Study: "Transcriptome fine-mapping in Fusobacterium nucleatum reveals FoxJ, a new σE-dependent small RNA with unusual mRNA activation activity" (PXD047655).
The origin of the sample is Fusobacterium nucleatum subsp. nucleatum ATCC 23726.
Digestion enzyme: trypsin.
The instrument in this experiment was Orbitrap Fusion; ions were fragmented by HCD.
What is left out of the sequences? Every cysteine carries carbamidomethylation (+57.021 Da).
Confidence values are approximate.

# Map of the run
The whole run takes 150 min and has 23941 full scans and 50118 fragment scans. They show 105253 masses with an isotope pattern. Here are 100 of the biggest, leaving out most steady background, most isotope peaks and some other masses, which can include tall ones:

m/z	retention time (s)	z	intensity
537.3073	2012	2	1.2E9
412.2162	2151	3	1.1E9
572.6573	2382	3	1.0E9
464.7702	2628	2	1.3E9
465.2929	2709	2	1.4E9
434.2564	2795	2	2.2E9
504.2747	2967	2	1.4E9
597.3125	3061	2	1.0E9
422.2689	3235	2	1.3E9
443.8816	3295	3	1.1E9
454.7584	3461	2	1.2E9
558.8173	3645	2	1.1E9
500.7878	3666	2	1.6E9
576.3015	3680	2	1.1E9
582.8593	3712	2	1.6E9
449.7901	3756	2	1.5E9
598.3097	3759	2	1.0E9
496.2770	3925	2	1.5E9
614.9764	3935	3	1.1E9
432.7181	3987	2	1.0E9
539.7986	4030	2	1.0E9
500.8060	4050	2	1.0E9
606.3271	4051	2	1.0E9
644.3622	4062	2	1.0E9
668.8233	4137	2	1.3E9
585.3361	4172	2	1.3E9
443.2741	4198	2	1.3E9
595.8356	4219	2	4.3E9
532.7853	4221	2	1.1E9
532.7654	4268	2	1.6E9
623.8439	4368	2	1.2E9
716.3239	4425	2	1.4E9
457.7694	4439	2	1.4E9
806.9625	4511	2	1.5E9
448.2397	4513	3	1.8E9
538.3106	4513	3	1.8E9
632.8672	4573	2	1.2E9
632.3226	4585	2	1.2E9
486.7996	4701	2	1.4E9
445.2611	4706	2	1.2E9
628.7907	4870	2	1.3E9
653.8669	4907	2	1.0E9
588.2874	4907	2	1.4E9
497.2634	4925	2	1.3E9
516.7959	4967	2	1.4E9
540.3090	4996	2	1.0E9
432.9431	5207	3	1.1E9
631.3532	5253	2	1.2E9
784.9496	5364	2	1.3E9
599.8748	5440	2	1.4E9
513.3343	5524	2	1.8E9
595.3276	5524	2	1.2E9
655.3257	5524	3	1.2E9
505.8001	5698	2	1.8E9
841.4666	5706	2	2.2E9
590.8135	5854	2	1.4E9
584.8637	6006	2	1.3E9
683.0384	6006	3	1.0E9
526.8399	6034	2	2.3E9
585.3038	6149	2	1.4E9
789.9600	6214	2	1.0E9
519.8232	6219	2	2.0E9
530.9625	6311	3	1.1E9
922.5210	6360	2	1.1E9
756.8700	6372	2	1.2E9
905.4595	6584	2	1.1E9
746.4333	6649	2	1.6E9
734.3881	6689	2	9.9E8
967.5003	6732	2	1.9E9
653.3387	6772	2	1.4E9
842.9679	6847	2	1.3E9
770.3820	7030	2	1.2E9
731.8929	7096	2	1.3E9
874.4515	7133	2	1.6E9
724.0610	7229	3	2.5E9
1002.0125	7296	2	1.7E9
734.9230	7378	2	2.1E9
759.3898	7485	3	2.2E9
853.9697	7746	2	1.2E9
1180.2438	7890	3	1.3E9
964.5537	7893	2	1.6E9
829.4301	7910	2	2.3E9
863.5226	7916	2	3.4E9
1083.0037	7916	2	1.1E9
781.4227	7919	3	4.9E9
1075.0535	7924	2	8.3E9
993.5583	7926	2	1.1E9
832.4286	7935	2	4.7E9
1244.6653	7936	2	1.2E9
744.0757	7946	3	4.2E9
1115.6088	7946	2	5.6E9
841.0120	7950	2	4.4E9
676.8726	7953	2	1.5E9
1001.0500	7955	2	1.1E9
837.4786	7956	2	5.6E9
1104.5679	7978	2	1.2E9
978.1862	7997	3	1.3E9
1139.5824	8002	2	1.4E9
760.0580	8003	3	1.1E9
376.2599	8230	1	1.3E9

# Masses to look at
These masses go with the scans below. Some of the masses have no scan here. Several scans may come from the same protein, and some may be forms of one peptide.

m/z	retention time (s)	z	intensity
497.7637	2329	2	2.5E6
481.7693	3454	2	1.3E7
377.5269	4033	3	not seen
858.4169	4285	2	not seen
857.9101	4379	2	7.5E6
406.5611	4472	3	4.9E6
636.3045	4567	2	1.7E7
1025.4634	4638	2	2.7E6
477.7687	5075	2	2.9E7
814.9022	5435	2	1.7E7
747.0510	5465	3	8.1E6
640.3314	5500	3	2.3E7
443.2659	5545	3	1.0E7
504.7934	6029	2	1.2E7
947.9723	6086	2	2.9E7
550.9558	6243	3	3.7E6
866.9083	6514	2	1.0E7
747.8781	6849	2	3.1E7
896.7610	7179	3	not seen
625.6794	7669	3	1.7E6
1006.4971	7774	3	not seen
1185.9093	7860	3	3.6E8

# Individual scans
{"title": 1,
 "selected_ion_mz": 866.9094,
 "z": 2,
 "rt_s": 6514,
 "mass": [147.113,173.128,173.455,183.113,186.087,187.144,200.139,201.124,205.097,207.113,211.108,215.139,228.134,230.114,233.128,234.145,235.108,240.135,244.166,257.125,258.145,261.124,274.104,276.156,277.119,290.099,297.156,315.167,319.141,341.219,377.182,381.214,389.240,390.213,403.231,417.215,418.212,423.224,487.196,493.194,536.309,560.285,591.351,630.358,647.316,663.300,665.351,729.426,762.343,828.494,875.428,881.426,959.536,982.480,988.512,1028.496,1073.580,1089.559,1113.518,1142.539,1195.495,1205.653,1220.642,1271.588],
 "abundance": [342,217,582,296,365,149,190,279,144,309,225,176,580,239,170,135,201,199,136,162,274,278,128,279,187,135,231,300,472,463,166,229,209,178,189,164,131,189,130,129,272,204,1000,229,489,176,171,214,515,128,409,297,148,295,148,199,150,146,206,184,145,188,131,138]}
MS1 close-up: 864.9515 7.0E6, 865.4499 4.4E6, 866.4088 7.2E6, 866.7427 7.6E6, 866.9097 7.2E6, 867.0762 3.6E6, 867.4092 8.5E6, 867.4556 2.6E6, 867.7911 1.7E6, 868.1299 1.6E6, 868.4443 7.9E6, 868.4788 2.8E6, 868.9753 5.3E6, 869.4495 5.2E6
Annotation: y1 = 147.113, y2 = 276.156, y3 = 389.240, y4 = 536.309, y5 = 665.351, y7 = 881.426, y8 = 1028.496, y9 = 1142.539, y10 = 1271.588, b2 = 228.134, b3 = 315.167, y2-H2O = 258.145, b2-NH3 = 211.108, b3-H2O = 297.156, a2 = 200.139, internal FSEE = 493.194
Best hit: LNSFENFSEEFLEK
Match probability: 99%
Could also be: none
From: DNA polymerase III, delta subunit (HMPREF0397_1593, D5REF8)

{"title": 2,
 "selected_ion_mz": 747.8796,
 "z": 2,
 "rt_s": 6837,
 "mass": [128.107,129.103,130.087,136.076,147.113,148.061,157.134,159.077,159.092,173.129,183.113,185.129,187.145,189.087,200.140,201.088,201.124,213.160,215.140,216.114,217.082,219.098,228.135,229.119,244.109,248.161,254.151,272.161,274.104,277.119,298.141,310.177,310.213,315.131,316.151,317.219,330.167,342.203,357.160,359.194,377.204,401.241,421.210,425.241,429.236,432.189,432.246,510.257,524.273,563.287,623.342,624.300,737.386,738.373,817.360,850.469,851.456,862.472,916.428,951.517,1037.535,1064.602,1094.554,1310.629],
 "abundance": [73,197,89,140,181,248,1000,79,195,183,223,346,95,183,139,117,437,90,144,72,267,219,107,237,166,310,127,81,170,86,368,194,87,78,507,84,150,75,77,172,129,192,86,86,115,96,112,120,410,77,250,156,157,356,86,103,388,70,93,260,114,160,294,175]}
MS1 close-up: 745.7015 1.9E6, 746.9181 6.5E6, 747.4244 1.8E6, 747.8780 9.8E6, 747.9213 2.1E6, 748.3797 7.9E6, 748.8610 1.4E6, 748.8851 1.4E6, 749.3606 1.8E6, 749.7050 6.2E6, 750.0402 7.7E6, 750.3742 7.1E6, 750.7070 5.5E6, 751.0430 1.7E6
Annotation: y1 = 147.113, y2 = 248.161, y3 = 377.204, y4 = 524.273, y5 = 623.342, y6 = 738.373, y7 = 851.456, y8 = 1037.535, y9 = 1094.554, y11 = 1310.629, b2 = 185.129, b3 = 272.161, y1-H2O = 129.103, y1-NH3 = 130.087, y3-H2O = 359.194, b3-H2O = 254.151, a2 = 157.134, internal SEG = 274.104, internal ISE = 330.167, imm(W) = 159.092
Best hit: AISEGWLDVFETK
Match probability: 99%
Could also be: none
From: Oligopeptidase F (pepF, D5REC7)
Likely also present: VTDIITLLNAEYK [z=2] - b2 = 201.124, y2 = 310.177, b3 = 316.151, b4 = 429.236, y4 = 510.257, y5 = 624.300, y6 = 737.386, y7 = 850.469, y8 = 951.517, y9 = 1064.602

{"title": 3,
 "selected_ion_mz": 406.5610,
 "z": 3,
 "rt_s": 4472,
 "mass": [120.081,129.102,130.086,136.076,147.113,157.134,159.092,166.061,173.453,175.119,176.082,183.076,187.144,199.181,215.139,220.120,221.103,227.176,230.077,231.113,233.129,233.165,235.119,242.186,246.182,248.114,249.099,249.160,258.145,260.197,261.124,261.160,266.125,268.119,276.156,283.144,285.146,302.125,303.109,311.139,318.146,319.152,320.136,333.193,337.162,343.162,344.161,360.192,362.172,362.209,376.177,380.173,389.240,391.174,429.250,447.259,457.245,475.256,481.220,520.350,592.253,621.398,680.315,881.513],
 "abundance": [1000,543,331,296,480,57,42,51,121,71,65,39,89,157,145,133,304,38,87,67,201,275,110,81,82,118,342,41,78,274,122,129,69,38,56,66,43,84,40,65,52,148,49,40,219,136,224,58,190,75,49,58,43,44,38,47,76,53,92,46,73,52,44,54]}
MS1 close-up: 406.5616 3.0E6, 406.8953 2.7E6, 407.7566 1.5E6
Annotation: y1 = 147.113, y2 = 260.197, y4 = 520.350, y5 = 621.398, y7 = 881.513, b3 = 337.162, y1-H2O = 129.102, y1-NH3 = 130.086, y2-H2O = 242.186, b2-NH3 = 183.076, b3-H2O = 319.152, b3-NH3 = 320.136, b6-H2O = 680.315, internal PYT-H2O = 344.161, internal PYT = 362.172, internal TIF = 362.209, internal PYTI = 475.256, imm(F) = 120.081, imm(Y) = 136.076
Best hit: AQHPYTIFLK
Match probability: 99%
Could also be: none
From: DNA polymerase III, delta subunit (HMPREF0397_1593, D5REF8)

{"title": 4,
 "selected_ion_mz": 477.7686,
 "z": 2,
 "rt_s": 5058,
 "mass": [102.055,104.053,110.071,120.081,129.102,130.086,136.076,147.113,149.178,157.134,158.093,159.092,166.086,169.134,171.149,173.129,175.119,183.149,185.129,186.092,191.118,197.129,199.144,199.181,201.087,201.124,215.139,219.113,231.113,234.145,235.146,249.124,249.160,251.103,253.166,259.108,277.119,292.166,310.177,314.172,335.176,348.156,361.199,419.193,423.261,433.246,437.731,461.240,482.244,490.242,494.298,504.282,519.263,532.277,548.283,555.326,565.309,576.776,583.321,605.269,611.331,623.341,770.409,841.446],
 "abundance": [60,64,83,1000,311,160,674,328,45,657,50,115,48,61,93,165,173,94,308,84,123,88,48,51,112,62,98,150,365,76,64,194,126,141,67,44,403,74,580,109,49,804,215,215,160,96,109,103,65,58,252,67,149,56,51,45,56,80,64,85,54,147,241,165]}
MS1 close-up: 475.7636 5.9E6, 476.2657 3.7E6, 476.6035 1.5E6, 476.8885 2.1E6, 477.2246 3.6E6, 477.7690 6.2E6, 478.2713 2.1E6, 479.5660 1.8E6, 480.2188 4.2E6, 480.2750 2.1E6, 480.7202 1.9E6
Annotation: y1 = 147.113, y2 = 310.177, y3 = 423.261, y4 = 494.298, y5 = 623.341, y6 = 770.409, y7 = 841.446, b2 = 185.129, b4 = 461.240, b5 = 532.277, y1-H2O = 129.102, y1-NH3 = 130.086, y2-H2O = 292.166, a2 = 157.134, a4 = 433.246, a5 = 504.282, internal AF-CO = 191.118, internal EA = 201.087, internal AF = 219.113, internal FE-CO = 249.124, internal FE-H2O = 259.108, internal FE = 277.119, internal EAL = 314.172, internal AFE = 348.156, internal AFEA = 419.193, imm(E) = 102.055, imm(F) = 120.081, imm(Y) = 136.076
Best hit: LAFEALYK
Match probability: 99%
Could also be: none
From: Oligopeptidase F (pepF, D5REC7)

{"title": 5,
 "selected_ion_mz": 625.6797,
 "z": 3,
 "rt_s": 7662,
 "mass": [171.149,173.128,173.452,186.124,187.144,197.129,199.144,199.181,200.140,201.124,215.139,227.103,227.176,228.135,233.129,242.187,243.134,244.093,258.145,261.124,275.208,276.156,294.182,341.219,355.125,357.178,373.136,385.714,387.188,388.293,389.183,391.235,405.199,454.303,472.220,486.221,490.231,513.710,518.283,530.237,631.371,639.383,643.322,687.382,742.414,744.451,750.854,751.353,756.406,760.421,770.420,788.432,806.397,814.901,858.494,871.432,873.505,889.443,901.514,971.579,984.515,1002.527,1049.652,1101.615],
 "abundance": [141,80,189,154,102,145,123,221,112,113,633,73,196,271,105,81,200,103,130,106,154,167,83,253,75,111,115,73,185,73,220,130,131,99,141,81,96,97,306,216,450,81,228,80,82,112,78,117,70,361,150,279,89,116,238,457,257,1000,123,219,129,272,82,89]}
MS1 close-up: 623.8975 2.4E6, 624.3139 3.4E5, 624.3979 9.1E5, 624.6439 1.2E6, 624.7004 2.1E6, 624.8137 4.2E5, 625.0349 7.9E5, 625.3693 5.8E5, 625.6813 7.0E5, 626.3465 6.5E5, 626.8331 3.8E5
Annotation: y2 = 275.208, y3 = 388.293, y6 = 760.421, y7 = 873.505, y9 = 1101.615, b7 = 889.443, b8 = 1002.527, y6-H2O = 742.414, b4-H2O = 530.237, b5-H2O = 643.322, b6-H2O = 756.406, b7-H2O = 871.432, b8-H2O = 984.515, internal ENE-H2O = 355.125, internal LEN = 357.178, internal ENE = 373.136, internal LENE = 486.221
Best hit: EFDRLLDILENELKK
Match probability: 99%
Could also be: none
From: Oligopeptidase F (pepF, D5REC7)
Likely also present: IGKPYQTILNILLEEK [z=3] - y2 = 276.156, y3 = 405.199, y4 = 518.283, y5 = 631.371, b6 = 687.382, y6 = 744.451, b7 = 788.432, y7 = 858.494, b8 = 901.514, y8 = 971.579

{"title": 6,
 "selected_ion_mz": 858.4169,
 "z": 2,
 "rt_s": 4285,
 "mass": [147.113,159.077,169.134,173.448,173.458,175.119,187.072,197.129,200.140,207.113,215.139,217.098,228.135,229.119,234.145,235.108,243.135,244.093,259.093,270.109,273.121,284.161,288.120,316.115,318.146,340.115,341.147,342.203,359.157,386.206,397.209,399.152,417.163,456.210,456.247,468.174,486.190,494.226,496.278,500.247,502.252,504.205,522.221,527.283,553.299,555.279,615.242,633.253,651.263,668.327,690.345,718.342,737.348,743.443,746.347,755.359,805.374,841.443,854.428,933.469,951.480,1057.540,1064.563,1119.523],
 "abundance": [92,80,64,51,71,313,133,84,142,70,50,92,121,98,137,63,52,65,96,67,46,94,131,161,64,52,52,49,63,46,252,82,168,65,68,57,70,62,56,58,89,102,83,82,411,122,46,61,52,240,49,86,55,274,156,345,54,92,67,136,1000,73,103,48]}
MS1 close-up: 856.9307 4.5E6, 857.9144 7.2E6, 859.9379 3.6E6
Annotation: y1 = 147.113, y2 = 234.145, y3 = 397.209, y4 = 496.278, y5 = 553.299, y6 = 668.327, y7 = 755.359, y8 = 854.428, y9 = 951.480, y10 = 1064.563, y13^2+ = 690.345, b2 = 235.108, b5 = 522.221, b6 = 651.263, y7-H2O = 737.348, y9-H2O = 933.469, b2-H2O = 217.098, b3-H2O = 318.146, b5-H2O = 504.205, b6-H2O = 633.253, a2 = 207.113, a5 = 494.226, internal TG = 159.077, internal PV-CO = 169.134, internal GE = 187.072, internal PV = 197.129, internal EI-CO = 215.139, internal EI = 243.135, internal EE = 259.093, internal TGE-H2O = 270.109, internal PVS = 284.161, internal TGE = 288.120, internal GEE = 316.115, internal VSN[Deamidated]G = 359.157, internal TGEE = 417.163, internal PVSN[Deamidated]G = 456.210, internal PVSN[Deamidated]GV = 555.279
Best hit: FSTGEEIPVSN[Deamidated]GVYSK as its M+1 isotope
Match probability: 90%
Could also be: none
From: Oligopeptidase F (pepF, D5REC7)

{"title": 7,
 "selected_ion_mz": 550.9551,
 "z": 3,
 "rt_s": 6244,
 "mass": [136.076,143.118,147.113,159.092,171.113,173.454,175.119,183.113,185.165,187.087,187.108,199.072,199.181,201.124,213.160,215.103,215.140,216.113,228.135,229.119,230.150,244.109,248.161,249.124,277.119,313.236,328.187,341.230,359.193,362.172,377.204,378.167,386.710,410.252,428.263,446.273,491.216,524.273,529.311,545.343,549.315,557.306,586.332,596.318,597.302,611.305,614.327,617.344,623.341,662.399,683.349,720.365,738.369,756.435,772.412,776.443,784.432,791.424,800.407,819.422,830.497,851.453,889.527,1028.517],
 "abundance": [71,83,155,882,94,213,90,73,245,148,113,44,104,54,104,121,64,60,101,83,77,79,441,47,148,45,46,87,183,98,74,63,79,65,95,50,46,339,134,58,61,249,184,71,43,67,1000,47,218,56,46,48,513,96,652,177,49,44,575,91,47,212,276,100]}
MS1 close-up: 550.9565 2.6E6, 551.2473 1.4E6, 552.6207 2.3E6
Against scan 2, this peptide measures about 156.10 Da heavier. Recurring here: that scan's y1, y2, y3, y4, y5, y6 and y7. Shifted by that mass: scan 2's b2 to 341.230 (b3 here), b3 to 428.263 (b4 here).
Annotation: y1 = 147.113, y2 = 248.161, y3 = 377.204, y4 = 524.273, y5 = 623.341, y6 = 738.369, y7 = 851.453, b3 = 341.230, b4 = 428.263, b5 = 557.306, b6 = 614.327, b7 = 800.407, b9 = 1028.517, y2-H2O = 230.150, y3-H2O = 359.193, y6-H2O = 720.365, b4-H2O = 410.252, b6-H2O = 596.318, b6-NH3 = 597.302, a3 = 313.236, a5 = 529.311, a6 = 586.332, a7 = 772.412, internal IS-H2O = 183.113, internal DV-CO = 187.108, internal IS = 201.124, internal DV = 215.103, internal GW-CO = 216.113, internal LD = 229.119, internal GW = 244.109, internal FE-CO = 249.124, internal FE = 277.119, internal LDV = 328.187, internal DVF = 362.172, internal FET = 378.167, internal DVFE = 491.216, imm(W) = 159.092
Best hit: RAISEGWLDVFETK
Match probability: 99%
Could also be: none
From: Oligopeptidase F (pepF, D5REC7)

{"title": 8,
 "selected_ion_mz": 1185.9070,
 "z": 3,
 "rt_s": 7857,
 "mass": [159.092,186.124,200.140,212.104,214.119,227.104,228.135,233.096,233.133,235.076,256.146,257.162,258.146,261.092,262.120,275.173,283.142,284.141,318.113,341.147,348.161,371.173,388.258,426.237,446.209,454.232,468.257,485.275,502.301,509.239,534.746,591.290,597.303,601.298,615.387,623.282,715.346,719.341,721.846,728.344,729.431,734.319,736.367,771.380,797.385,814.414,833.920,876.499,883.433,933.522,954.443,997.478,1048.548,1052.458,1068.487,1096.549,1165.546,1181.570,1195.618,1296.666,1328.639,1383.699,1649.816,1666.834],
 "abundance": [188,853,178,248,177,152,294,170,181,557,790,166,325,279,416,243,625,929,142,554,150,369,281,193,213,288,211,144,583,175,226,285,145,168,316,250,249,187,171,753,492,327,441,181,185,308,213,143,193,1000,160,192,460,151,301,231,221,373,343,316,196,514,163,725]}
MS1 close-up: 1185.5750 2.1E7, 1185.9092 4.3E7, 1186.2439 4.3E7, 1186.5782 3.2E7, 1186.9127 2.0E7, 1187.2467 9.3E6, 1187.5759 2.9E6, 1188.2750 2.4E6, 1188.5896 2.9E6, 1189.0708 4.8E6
Annotation: none made
Best hit: unknown

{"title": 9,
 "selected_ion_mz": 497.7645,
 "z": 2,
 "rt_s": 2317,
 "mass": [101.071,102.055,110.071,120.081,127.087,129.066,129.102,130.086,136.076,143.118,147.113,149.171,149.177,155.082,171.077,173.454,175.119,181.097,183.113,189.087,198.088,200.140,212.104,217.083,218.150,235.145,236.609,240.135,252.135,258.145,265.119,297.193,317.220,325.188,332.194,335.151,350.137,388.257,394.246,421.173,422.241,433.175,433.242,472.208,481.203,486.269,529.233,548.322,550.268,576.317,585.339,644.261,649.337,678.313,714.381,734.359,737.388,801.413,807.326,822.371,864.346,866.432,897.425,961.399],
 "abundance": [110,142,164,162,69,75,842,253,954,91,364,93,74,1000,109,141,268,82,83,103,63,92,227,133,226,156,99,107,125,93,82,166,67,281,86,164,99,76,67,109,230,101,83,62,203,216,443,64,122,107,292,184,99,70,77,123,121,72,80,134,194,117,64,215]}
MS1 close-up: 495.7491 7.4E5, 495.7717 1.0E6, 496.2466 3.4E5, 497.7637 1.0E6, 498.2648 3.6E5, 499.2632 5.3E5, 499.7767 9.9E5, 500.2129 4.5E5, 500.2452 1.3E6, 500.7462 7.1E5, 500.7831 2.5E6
Annotation: y1 = 147.113, y2 = 218.150, y3 = 317.220, y4 = 388.257, y7 = 737.388, y8 = 866.432, b2 = 258.145, b6 = 678.313, y1-H2O = 129.102, y1-NH3 = 130.086, y2-H2O = 200.140, b2-H2O = 240.135, imm(E) = 102.055, imm(F) = 120.081
Best hit: KESFDAVAK
Match probability: 90%
Could also be: none
From: Oligopeptidase F (pepF, D5REC7)

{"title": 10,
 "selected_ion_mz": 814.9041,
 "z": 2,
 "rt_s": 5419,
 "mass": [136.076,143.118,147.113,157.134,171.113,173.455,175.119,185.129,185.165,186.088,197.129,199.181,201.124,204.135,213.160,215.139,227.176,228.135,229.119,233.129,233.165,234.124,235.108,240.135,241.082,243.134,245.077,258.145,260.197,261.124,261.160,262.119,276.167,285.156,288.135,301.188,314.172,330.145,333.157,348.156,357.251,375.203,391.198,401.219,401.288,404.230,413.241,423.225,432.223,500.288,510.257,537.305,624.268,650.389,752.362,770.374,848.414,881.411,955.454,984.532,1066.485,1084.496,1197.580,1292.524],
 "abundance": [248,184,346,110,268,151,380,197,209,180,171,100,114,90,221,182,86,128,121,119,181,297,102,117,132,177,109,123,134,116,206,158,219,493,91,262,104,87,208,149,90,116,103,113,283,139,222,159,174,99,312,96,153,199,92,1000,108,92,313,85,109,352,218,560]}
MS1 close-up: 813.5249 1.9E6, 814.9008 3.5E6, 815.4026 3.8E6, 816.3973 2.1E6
Annotation: y1 = 147.113, y3 = 423.225, y4 = 510.257, y6 = 770.374, y8 = 955.454, y9 = 1084.496, y10 = 1197.580, b2 = 171.113, b3 = 285.156, b4 = 432.223, y2-H2O = 258.145, y6-H2O = 752.362, y7-NH3 = 881.411, y9-H2O = 1066.485, a2 = 143.118, a4 = 404.230, internal PYS-H2O = 330.145, internal ANF = 333.157, internal PYS = 348.156, internal NFL = 375.203, internal PYSFE = 624.268, imm(Y) = 136.076
Best hit: VANFLEGQPYSFEK
Match probability: 99%
Could also be: none
From: DNA polymerase III, delta subunit (HMPREF0397_1593, D5REF8)

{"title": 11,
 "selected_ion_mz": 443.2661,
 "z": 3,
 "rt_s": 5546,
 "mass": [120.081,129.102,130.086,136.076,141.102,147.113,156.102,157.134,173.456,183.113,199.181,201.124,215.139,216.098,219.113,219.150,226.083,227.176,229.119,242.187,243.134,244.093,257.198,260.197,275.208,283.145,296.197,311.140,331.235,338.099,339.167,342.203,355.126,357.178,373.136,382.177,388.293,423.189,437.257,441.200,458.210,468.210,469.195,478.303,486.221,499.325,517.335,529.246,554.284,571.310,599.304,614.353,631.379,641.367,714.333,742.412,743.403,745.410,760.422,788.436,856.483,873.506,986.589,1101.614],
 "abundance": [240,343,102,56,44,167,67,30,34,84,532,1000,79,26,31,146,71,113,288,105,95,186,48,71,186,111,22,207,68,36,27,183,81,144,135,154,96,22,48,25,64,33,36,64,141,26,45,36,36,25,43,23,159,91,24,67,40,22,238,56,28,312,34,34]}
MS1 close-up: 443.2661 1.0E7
Against scan 5, this peptide measures about 547.24 Da lighter. Recurring here: that scan's y2, y3, y6, y7 and y9. Moved by the same mass: that scan's b7 to 342.203 (b3 here).
Annotation: y1 = 147.113, y2 = 275.208, y3 = 388.293, y4 = 517.335, y5 = 631.379, y6 = 760.422, y7 = 873.506, y7^2+ = 437.257, y8 = 986.589, y9 = 1101.614, b2 = 227.176, b3 = 342.203, y1-H2O = 129.102, y1-NH3 = 130.086, y2-H2O = 257.198, y4-H2O = 499.325, y5-NH3 = 614.353, y6-H2O = 742.412, y7-NH3 = 856.483, a2 = 199.181, internal LEN-H2O = 339.167, internal ENE-H2O = 355.126, internal LEN = 357.178, internal ENE = 373.136, internal LENE = 486.221
Best hit: LLDILENELKK
Match probability: 99%
Could also be: none
From: Oligopeptidase F (pepF, D5REC7)
Likely also present: VFYFAIK [z=2] - y2 = 260.197, y3 = 331.235, y4 = 478.303, y5 = 641.367, y6 = 788.436

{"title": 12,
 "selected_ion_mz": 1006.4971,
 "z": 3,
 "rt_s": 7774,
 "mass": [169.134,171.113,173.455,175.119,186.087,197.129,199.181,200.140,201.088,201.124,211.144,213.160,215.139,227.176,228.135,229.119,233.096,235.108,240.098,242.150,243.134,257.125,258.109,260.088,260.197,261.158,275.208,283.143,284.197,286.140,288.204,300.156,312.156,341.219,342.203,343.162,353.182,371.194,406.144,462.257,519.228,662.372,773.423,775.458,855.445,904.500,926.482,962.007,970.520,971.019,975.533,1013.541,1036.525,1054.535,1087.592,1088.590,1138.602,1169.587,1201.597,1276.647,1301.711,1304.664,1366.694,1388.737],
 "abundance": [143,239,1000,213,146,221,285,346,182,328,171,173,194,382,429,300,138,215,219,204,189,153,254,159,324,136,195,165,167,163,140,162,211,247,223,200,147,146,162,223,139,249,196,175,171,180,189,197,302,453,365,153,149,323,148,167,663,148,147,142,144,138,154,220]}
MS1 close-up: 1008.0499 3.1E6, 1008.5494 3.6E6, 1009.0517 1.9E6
Annotation: y2 = 260.197, y4 = 462.257, y6 = 662.372, y7 = 775.458, y8 = 904.500, y9 = 975.533, y10 = 1138.602, b2 = 258.109, b3 = 371.194, b7 = 855.445, b8 = 926.482, b9 = 1054.535, b10 = 1201.597, b2-H2O = 240.098, b3-H2O = 353.182, b9-H2O = 1036.525
Best hit: EQLLSHFAQFMGSSSDIYAELSISDIK as its M+1 isotope
Match probability: 80%
Could also be: EQLLSHFAQFM[Oxidation]GSASDIYAELSISDIK as its M+1 isotope, 20%
From: Oligopeptidase F (pepF, D5REC7), if the peptide is right

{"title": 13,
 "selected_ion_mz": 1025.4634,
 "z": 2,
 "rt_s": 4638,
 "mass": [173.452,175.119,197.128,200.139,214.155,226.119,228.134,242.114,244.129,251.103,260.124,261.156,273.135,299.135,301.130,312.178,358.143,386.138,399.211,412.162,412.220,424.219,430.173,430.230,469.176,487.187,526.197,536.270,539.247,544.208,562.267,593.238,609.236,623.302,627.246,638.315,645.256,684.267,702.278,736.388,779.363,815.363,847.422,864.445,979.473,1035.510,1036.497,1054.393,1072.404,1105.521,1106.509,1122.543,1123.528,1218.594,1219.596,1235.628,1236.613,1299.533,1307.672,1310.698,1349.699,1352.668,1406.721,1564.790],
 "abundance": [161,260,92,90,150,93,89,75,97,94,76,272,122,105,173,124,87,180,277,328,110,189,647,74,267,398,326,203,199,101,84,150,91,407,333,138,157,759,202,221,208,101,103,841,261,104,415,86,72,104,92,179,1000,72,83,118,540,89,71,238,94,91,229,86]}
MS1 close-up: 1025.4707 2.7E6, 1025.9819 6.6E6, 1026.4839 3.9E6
Annotation: y2 = 261.156, y3 = 424.219, y4 = 539.247, y5 = 638.315, b3 = 430.173, b4 = 593.238, b8 = 1072.404, b10 = 1299.533, y2-NH3 = 244.129, b3-H2O = 412.162, b8-H2O = 1054.393
Best hit: EYHYYDNSINIVDYNK
Match probability: 99%
Could also be: none
From: Oligopeptidase F (pepF, D5REC7)

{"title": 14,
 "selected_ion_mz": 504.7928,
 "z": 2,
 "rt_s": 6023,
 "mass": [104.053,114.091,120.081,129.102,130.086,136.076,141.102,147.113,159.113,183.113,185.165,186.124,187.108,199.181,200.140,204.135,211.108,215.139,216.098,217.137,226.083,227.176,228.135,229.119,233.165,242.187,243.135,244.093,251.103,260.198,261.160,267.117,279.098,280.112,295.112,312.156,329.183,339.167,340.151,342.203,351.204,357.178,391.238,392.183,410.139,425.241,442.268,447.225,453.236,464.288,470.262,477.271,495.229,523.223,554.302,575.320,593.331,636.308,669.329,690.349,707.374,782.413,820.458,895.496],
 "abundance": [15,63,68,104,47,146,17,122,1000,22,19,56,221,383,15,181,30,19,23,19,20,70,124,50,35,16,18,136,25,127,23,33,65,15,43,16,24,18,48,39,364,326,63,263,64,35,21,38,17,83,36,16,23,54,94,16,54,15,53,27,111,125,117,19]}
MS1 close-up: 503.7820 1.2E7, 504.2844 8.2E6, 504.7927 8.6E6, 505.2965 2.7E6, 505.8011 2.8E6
Annotation: y1 = 147.113, y2 = 260.198, y3 = 391.238, y4 = 554.302, y5 = 669.329, y6 = 782.413, y7 = 895.496, b2 = 227.176, y1-H2O = 129.102, y1-NH3 = 130.086, y2-H2O = 242.187, a2 = 199.181, internal ILD = 342.203, internal LDY = 392.183, internal DYM = 410.139, internal LDYM = 523.223, imm(M) = 104.053, imm(Y) = 136.076
Best hit: LILDYMLK
Match probability: 99%
Could also be: none
From: Oligopeptidase F (pepF, D5REC7)
Likely also present: SVLNEIFGK [z=2] - b2 = 187.108, y2 = 204.135, y3 = 351.204, y4 = 464.288, y5 = 593.331, y6 = 707.374, y7 = 820.458

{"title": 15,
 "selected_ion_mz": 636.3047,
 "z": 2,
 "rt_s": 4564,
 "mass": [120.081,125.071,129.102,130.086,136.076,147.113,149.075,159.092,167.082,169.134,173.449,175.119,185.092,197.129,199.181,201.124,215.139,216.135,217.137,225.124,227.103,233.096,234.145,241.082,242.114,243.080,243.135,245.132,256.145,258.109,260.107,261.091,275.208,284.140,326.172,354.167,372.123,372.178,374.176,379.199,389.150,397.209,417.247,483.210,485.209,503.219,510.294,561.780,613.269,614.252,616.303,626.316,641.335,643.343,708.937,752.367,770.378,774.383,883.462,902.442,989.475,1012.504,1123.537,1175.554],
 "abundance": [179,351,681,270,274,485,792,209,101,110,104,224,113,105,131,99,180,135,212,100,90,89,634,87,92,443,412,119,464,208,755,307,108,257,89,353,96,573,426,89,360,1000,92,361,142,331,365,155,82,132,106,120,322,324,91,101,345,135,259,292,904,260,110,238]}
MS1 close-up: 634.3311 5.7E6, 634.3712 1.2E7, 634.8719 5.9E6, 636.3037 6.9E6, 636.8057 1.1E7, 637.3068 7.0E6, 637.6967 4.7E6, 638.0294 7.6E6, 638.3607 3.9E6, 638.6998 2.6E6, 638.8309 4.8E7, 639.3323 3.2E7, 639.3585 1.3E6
Annotation: y1 = 147.113, y2 = 234.145, y3 = 397.209, y4 = 510.294, y5 = 641.335, y6 = 770.378, y7 = 883.462, y8 = 1012.504, b2 = 260.107, b3 = 389.150, y1-H2O = 129.102, y1-NH3 = 130.086, y2-H2O = 216.135, y3-H2O = 379.199, y6-H2O = 752.367, y9-NH3 = 1123.537, y9-H2O^2+ = 561.780, b2-NH3 = 243.080, b3-NH3 = 372.123, b4-NH3 = 485.209, b5-H2O = 613.269, b5-NH3 = 614.252, internal EIE-H2O = 354.167, internal EIE = 372.178, internal IEM = 374.176, internal EIEM = 503.219, imm(Y) = 136.076
Best hit: MQEIEMIYSK
Match probability: 99%
Could also be: none
From: Oligopeptidase F (pepF, D5REC7)

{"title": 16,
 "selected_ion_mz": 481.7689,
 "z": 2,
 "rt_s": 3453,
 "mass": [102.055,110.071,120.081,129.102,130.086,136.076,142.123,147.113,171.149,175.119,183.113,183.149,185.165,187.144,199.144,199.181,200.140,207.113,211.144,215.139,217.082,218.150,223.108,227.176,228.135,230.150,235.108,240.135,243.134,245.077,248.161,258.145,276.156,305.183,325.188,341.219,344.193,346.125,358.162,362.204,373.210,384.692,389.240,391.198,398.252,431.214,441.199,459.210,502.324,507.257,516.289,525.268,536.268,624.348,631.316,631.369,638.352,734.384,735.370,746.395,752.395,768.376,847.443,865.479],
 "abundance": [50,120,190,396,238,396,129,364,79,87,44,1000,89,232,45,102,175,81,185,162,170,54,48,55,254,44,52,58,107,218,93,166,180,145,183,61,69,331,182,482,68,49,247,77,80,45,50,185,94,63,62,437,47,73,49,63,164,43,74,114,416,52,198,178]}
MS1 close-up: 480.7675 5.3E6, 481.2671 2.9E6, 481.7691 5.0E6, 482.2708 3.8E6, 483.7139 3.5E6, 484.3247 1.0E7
Annotation: y1 = 147.113, y2 = 276.156, y3 = 389.240, y4 = 502.324, y5 = 631.369, y6 = 746.395, y7 = 847.443, b2 = 215.139, b4 = 459.210, y1-H2O = 129.102, y1-NH3 = 130.086, y2-H2O = 258.145, b4-H2O = 441.199, a2 = 187.144, a4 = 431.214, internal TDE = 346.125, internal DEI = 358.162, imm(E) = 102.055
Best hit: ITDEILEK as its M+2 isotope
Match probability: 99%
Could also be: none
From: DNA polymerase III, delta subunit (HMPREF0397_1593, D5REF8)

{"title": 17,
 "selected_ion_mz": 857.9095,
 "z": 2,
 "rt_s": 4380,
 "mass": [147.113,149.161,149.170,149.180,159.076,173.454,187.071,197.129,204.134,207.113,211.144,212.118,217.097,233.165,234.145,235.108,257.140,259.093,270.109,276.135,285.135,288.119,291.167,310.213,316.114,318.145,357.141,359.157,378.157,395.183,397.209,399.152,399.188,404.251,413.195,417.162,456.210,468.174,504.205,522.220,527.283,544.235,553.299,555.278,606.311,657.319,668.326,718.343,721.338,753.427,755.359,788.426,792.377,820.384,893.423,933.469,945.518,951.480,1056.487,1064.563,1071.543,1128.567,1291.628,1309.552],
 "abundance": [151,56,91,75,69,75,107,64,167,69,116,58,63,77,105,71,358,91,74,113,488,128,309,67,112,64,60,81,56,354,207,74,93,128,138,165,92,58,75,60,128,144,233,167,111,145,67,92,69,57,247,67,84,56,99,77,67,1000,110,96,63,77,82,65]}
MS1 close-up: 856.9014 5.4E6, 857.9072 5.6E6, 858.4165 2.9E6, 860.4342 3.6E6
Annotation: y1 = 147.113, y2 = 234.145, y3 = 397.209, y5 = 553.299, y6 = 668.326, y7 = 755.359, y9 = 951.480, y10 = 1064.563, b2 = 235.108, b5 = 522.220, y9-H2O = 933.469, b2-H2O = 217.097, b3-H2O = 318.145, b5-H2O = 504.205, a2 = 207.113, internal TGE-H2O = 270.109, internal TGE = 288.119, internal IPV = 310.213, internal GEE = 316.114, internal VSN[Deamidated]G = 359.157, internal PVSN[Deamidated] = 399.188, internal TGEE = 417.162, internal PVSN[Deamidated]G = 456.210, internal PVSN[Deamidated]GV = 555.278
Best hit: FSTGEEIPVSN[Deamidated]GVYSK
Match probability: 99%
Could also be: none
From: Oligopeptidase F (pepF, D5REC7)

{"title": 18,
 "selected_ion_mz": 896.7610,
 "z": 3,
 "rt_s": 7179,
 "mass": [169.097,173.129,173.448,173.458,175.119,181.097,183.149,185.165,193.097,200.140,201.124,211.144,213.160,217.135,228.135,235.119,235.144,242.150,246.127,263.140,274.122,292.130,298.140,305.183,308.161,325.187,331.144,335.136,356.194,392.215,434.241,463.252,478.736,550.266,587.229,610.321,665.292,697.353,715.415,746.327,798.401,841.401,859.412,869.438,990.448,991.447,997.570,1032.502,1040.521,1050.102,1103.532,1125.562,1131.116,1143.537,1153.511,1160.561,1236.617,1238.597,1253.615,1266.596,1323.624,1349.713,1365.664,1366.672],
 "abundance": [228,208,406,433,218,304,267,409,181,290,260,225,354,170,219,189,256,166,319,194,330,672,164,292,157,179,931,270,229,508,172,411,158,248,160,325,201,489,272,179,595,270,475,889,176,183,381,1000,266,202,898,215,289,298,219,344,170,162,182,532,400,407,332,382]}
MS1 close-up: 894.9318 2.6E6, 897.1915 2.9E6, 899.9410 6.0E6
Annotation: y3 = 305.183, y4 = 392.215, y5 = 463.252, y6 = 610.321, y7 = 697.353, y8 = 798.401, y9 = 869.438, y10 = 1032.502, y11 = 1160.561, y12 = 1323.624, b2 = 211.144, b7 = 859.412, b8^2+ = 478.736, b9 = 1103.532, b10 = 1266.596, b11 = 1365.664, y2-H2O = 200.140, y2-NH3 = 201.124, y11-NH3 = 1143.537, b7-H2O = 841.401, a2 = 183.149, a10 = 1238.597, internal PH = 235.119, internal YV-CO = 235.144, internal YV = 263.140, internal YQ = 292.130, internal PHFYNS = 746.327, b11 isotope = 1366.672
Best hit: IPHFYNSPFYVYQYATSFASSAK
Match probability: 99%
Could also be: none
From: Oligopeptidase F (pepF, D5REC7)

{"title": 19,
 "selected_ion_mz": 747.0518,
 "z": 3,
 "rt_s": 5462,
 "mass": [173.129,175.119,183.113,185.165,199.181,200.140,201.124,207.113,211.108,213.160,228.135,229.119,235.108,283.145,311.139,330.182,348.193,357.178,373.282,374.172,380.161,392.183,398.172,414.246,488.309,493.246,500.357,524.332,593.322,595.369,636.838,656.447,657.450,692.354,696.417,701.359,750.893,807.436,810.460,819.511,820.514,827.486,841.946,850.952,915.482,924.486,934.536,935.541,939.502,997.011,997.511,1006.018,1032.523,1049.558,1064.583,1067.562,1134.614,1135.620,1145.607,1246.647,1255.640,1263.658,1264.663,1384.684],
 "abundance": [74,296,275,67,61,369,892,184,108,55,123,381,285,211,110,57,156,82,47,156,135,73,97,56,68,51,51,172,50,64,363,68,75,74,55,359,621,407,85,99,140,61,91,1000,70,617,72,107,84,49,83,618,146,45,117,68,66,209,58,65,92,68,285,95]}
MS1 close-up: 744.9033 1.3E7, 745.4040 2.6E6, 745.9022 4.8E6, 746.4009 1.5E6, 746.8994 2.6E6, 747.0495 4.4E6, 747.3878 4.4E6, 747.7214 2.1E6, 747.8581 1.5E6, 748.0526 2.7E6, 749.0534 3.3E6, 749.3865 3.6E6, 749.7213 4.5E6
Annotation: y1 = 175.119, y7 = 827.486, y7^2+ = 414.246, y10^2+ = 593.322, y11^2+ = 636.838, y12^2+ = 701.359, y13^2+ = 750.893, y14^2+ = 807.436, y15^2+ = 850.952, y16^2+ = 924.486, y17^2+ = 1006.018, b2 = 229.119, b3 = 392.183, y4-NH3 = 524.332, y5-NH3 = 595.369, y6-NH3 = 696.417, y7-NH3 = 810.460, y8-NH3 = 939.502, y9-NH3 = 1067.562, y11-NH3 = 1255.640, y12-NH3 = 1384.684, y12-H2O^2+ = 692.354, y15-H2O^2+ = 841.946, y16-H2O^2+ = 915.482, y17-H2O^2+ = 997.011, y17-NH3^2+ = 997.511, b2-H2O = 211.108, b3-H2O = 374.172, a2 = 201.124, internal LV-CO = 185.165, internal FS-CO = 207.113, internal LV = 213.160, internal FS = 235.108, internal YF-CO = 283.145, internal YF = 311.139, internal FSL-H2O = 330.182, internal FSL = 348.193, internal YFS-H2O = 380.161, internal YFS = 398.172
Best hit: EVYFSLVESTQENTAPLRR
Match probability: 99%
Could also be: none
From: Oligopeptidase F (pepF, D5REC7)

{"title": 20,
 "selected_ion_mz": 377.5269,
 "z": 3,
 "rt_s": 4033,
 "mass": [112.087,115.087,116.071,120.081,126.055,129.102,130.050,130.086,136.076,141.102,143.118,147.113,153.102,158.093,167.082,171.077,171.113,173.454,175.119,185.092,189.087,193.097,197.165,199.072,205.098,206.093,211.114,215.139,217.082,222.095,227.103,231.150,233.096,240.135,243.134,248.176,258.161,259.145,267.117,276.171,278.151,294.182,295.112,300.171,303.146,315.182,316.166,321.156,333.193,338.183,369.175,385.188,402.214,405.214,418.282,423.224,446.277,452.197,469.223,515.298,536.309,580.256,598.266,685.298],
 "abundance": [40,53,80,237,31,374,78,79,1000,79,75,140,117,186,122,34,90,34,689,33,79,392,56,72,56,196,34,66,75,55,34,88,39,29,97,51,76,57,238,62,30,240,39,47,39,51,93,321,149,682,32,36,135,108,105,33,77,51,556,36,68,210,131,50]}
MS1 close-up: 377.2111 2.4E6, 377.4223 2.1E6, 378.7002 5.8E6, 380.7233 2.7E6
Annotation: y1 = 175.119, y2 = 338.183, y3 = 469.223, y4 = 598.266, y5 = 685.298, b2 = 276.171, b3 = 333.193, b4 = 446.277, y1-NH3 = 158.093, y2-NH3 = 321.156, y3-NH3 = 452.197, y4-H2O = 580.256, b2-H2O = 258.161, b2-NH3 = 259.145, b3-H2O = 315.182, b3-NH3 = 316.166, b5-H2O = 515.298, a2 = 248.176, a4 = 418.282, internal GL-CO = 143.118, internal GL = 171.113, internal SE-CO = 189.087, internal SE-H2O = 199.072, internal FG = 205.098, internal SE = 217.082, internal MY-CO = 267.117, internal MY = 295.112, internal FGLS = 405.214, imm(R-NH3) = 112.087, imm(F) = 120.081, imm(Y) = 136.076
Best hit: KFGLSEMYR
Match probability: 99%
Could also be: none
From: Oligopeptidase F (pepF, D5REC7)

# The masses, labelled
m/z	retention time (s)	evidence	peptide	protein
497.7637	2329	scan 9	KESFDAVAK	pepF
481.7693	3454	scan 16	ITDEILEK as its M+2 isotope	DNA polymerase III, delta subunit (D5REF8)
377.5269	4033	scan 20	KFGLSEMYR	pepF
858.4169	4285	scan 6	FSTGEEIPVSN[Deamidated]GVYSK as its M+1 isotope	pepF
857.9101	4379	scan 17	FSTGEEIPVSN[Deamidated]GVYSK	pepF
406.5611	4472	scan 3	AQHPYTIFLK	DNA polymerase III, delta subunit (D5REF8)
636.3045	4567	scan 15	MQEIEMIYSK	pepF
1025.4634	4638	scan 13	EYHYYDNSINIVDYNK	pepF
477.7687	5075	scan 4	LAFEALYK	pepF
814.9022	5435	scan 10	VANFLEGQPYSFEK	DNA polymerase III, delta subunit (D5REF8)
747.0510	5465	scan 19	EVYFSLVESTQENTAPLRR	pepF
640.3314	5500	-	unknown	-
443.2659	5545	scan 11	LLDILENELKK	pepF
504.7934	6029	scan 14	LILDYMLK	pepF
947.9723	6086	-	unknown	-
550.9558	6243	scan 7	RAISEGWLDVFETK	pepF
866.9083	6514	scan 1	LNSFENFSEEFLEK	DNA polymerase III, delta subunit (D5REF8)
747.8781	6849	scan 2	AISEGWLDVFETK	pepF
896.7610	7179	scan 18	IPHFYNSPFYVYQYATSFASSAK	pepF
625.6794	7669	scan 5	EFDRLLDILENELKK	pepF
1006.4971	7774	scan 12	EQLLSHFAQFMGSSSDIYAELSISDIK as its M+1 isotope (uncertain)	pepF, if the peptide is right
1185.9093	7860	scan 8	unknown	-

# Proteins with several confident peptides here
- Scans 1, 3, 10 and 16: 4 peptides of DNA polymerase III, delta subunit (HMPREF0397_1593, D5REF8). These scans cover residues 23-30, 176-189 and 282-305 of its 342 residues.
- Scans 2, 4, 5, 6, 7, 9, 11, 13, 14, 15, 17, 18, 19 and 20: 13 peptides of Oligopeptidase F (pepF, D5REC7). These scans cover residues 91-100, 134-142, 185-200, 213-220, 265-283, 296-311, 339-352, 423-430, 510-532 and 573-596 of its 600 residues. Scan 12 may belong here too.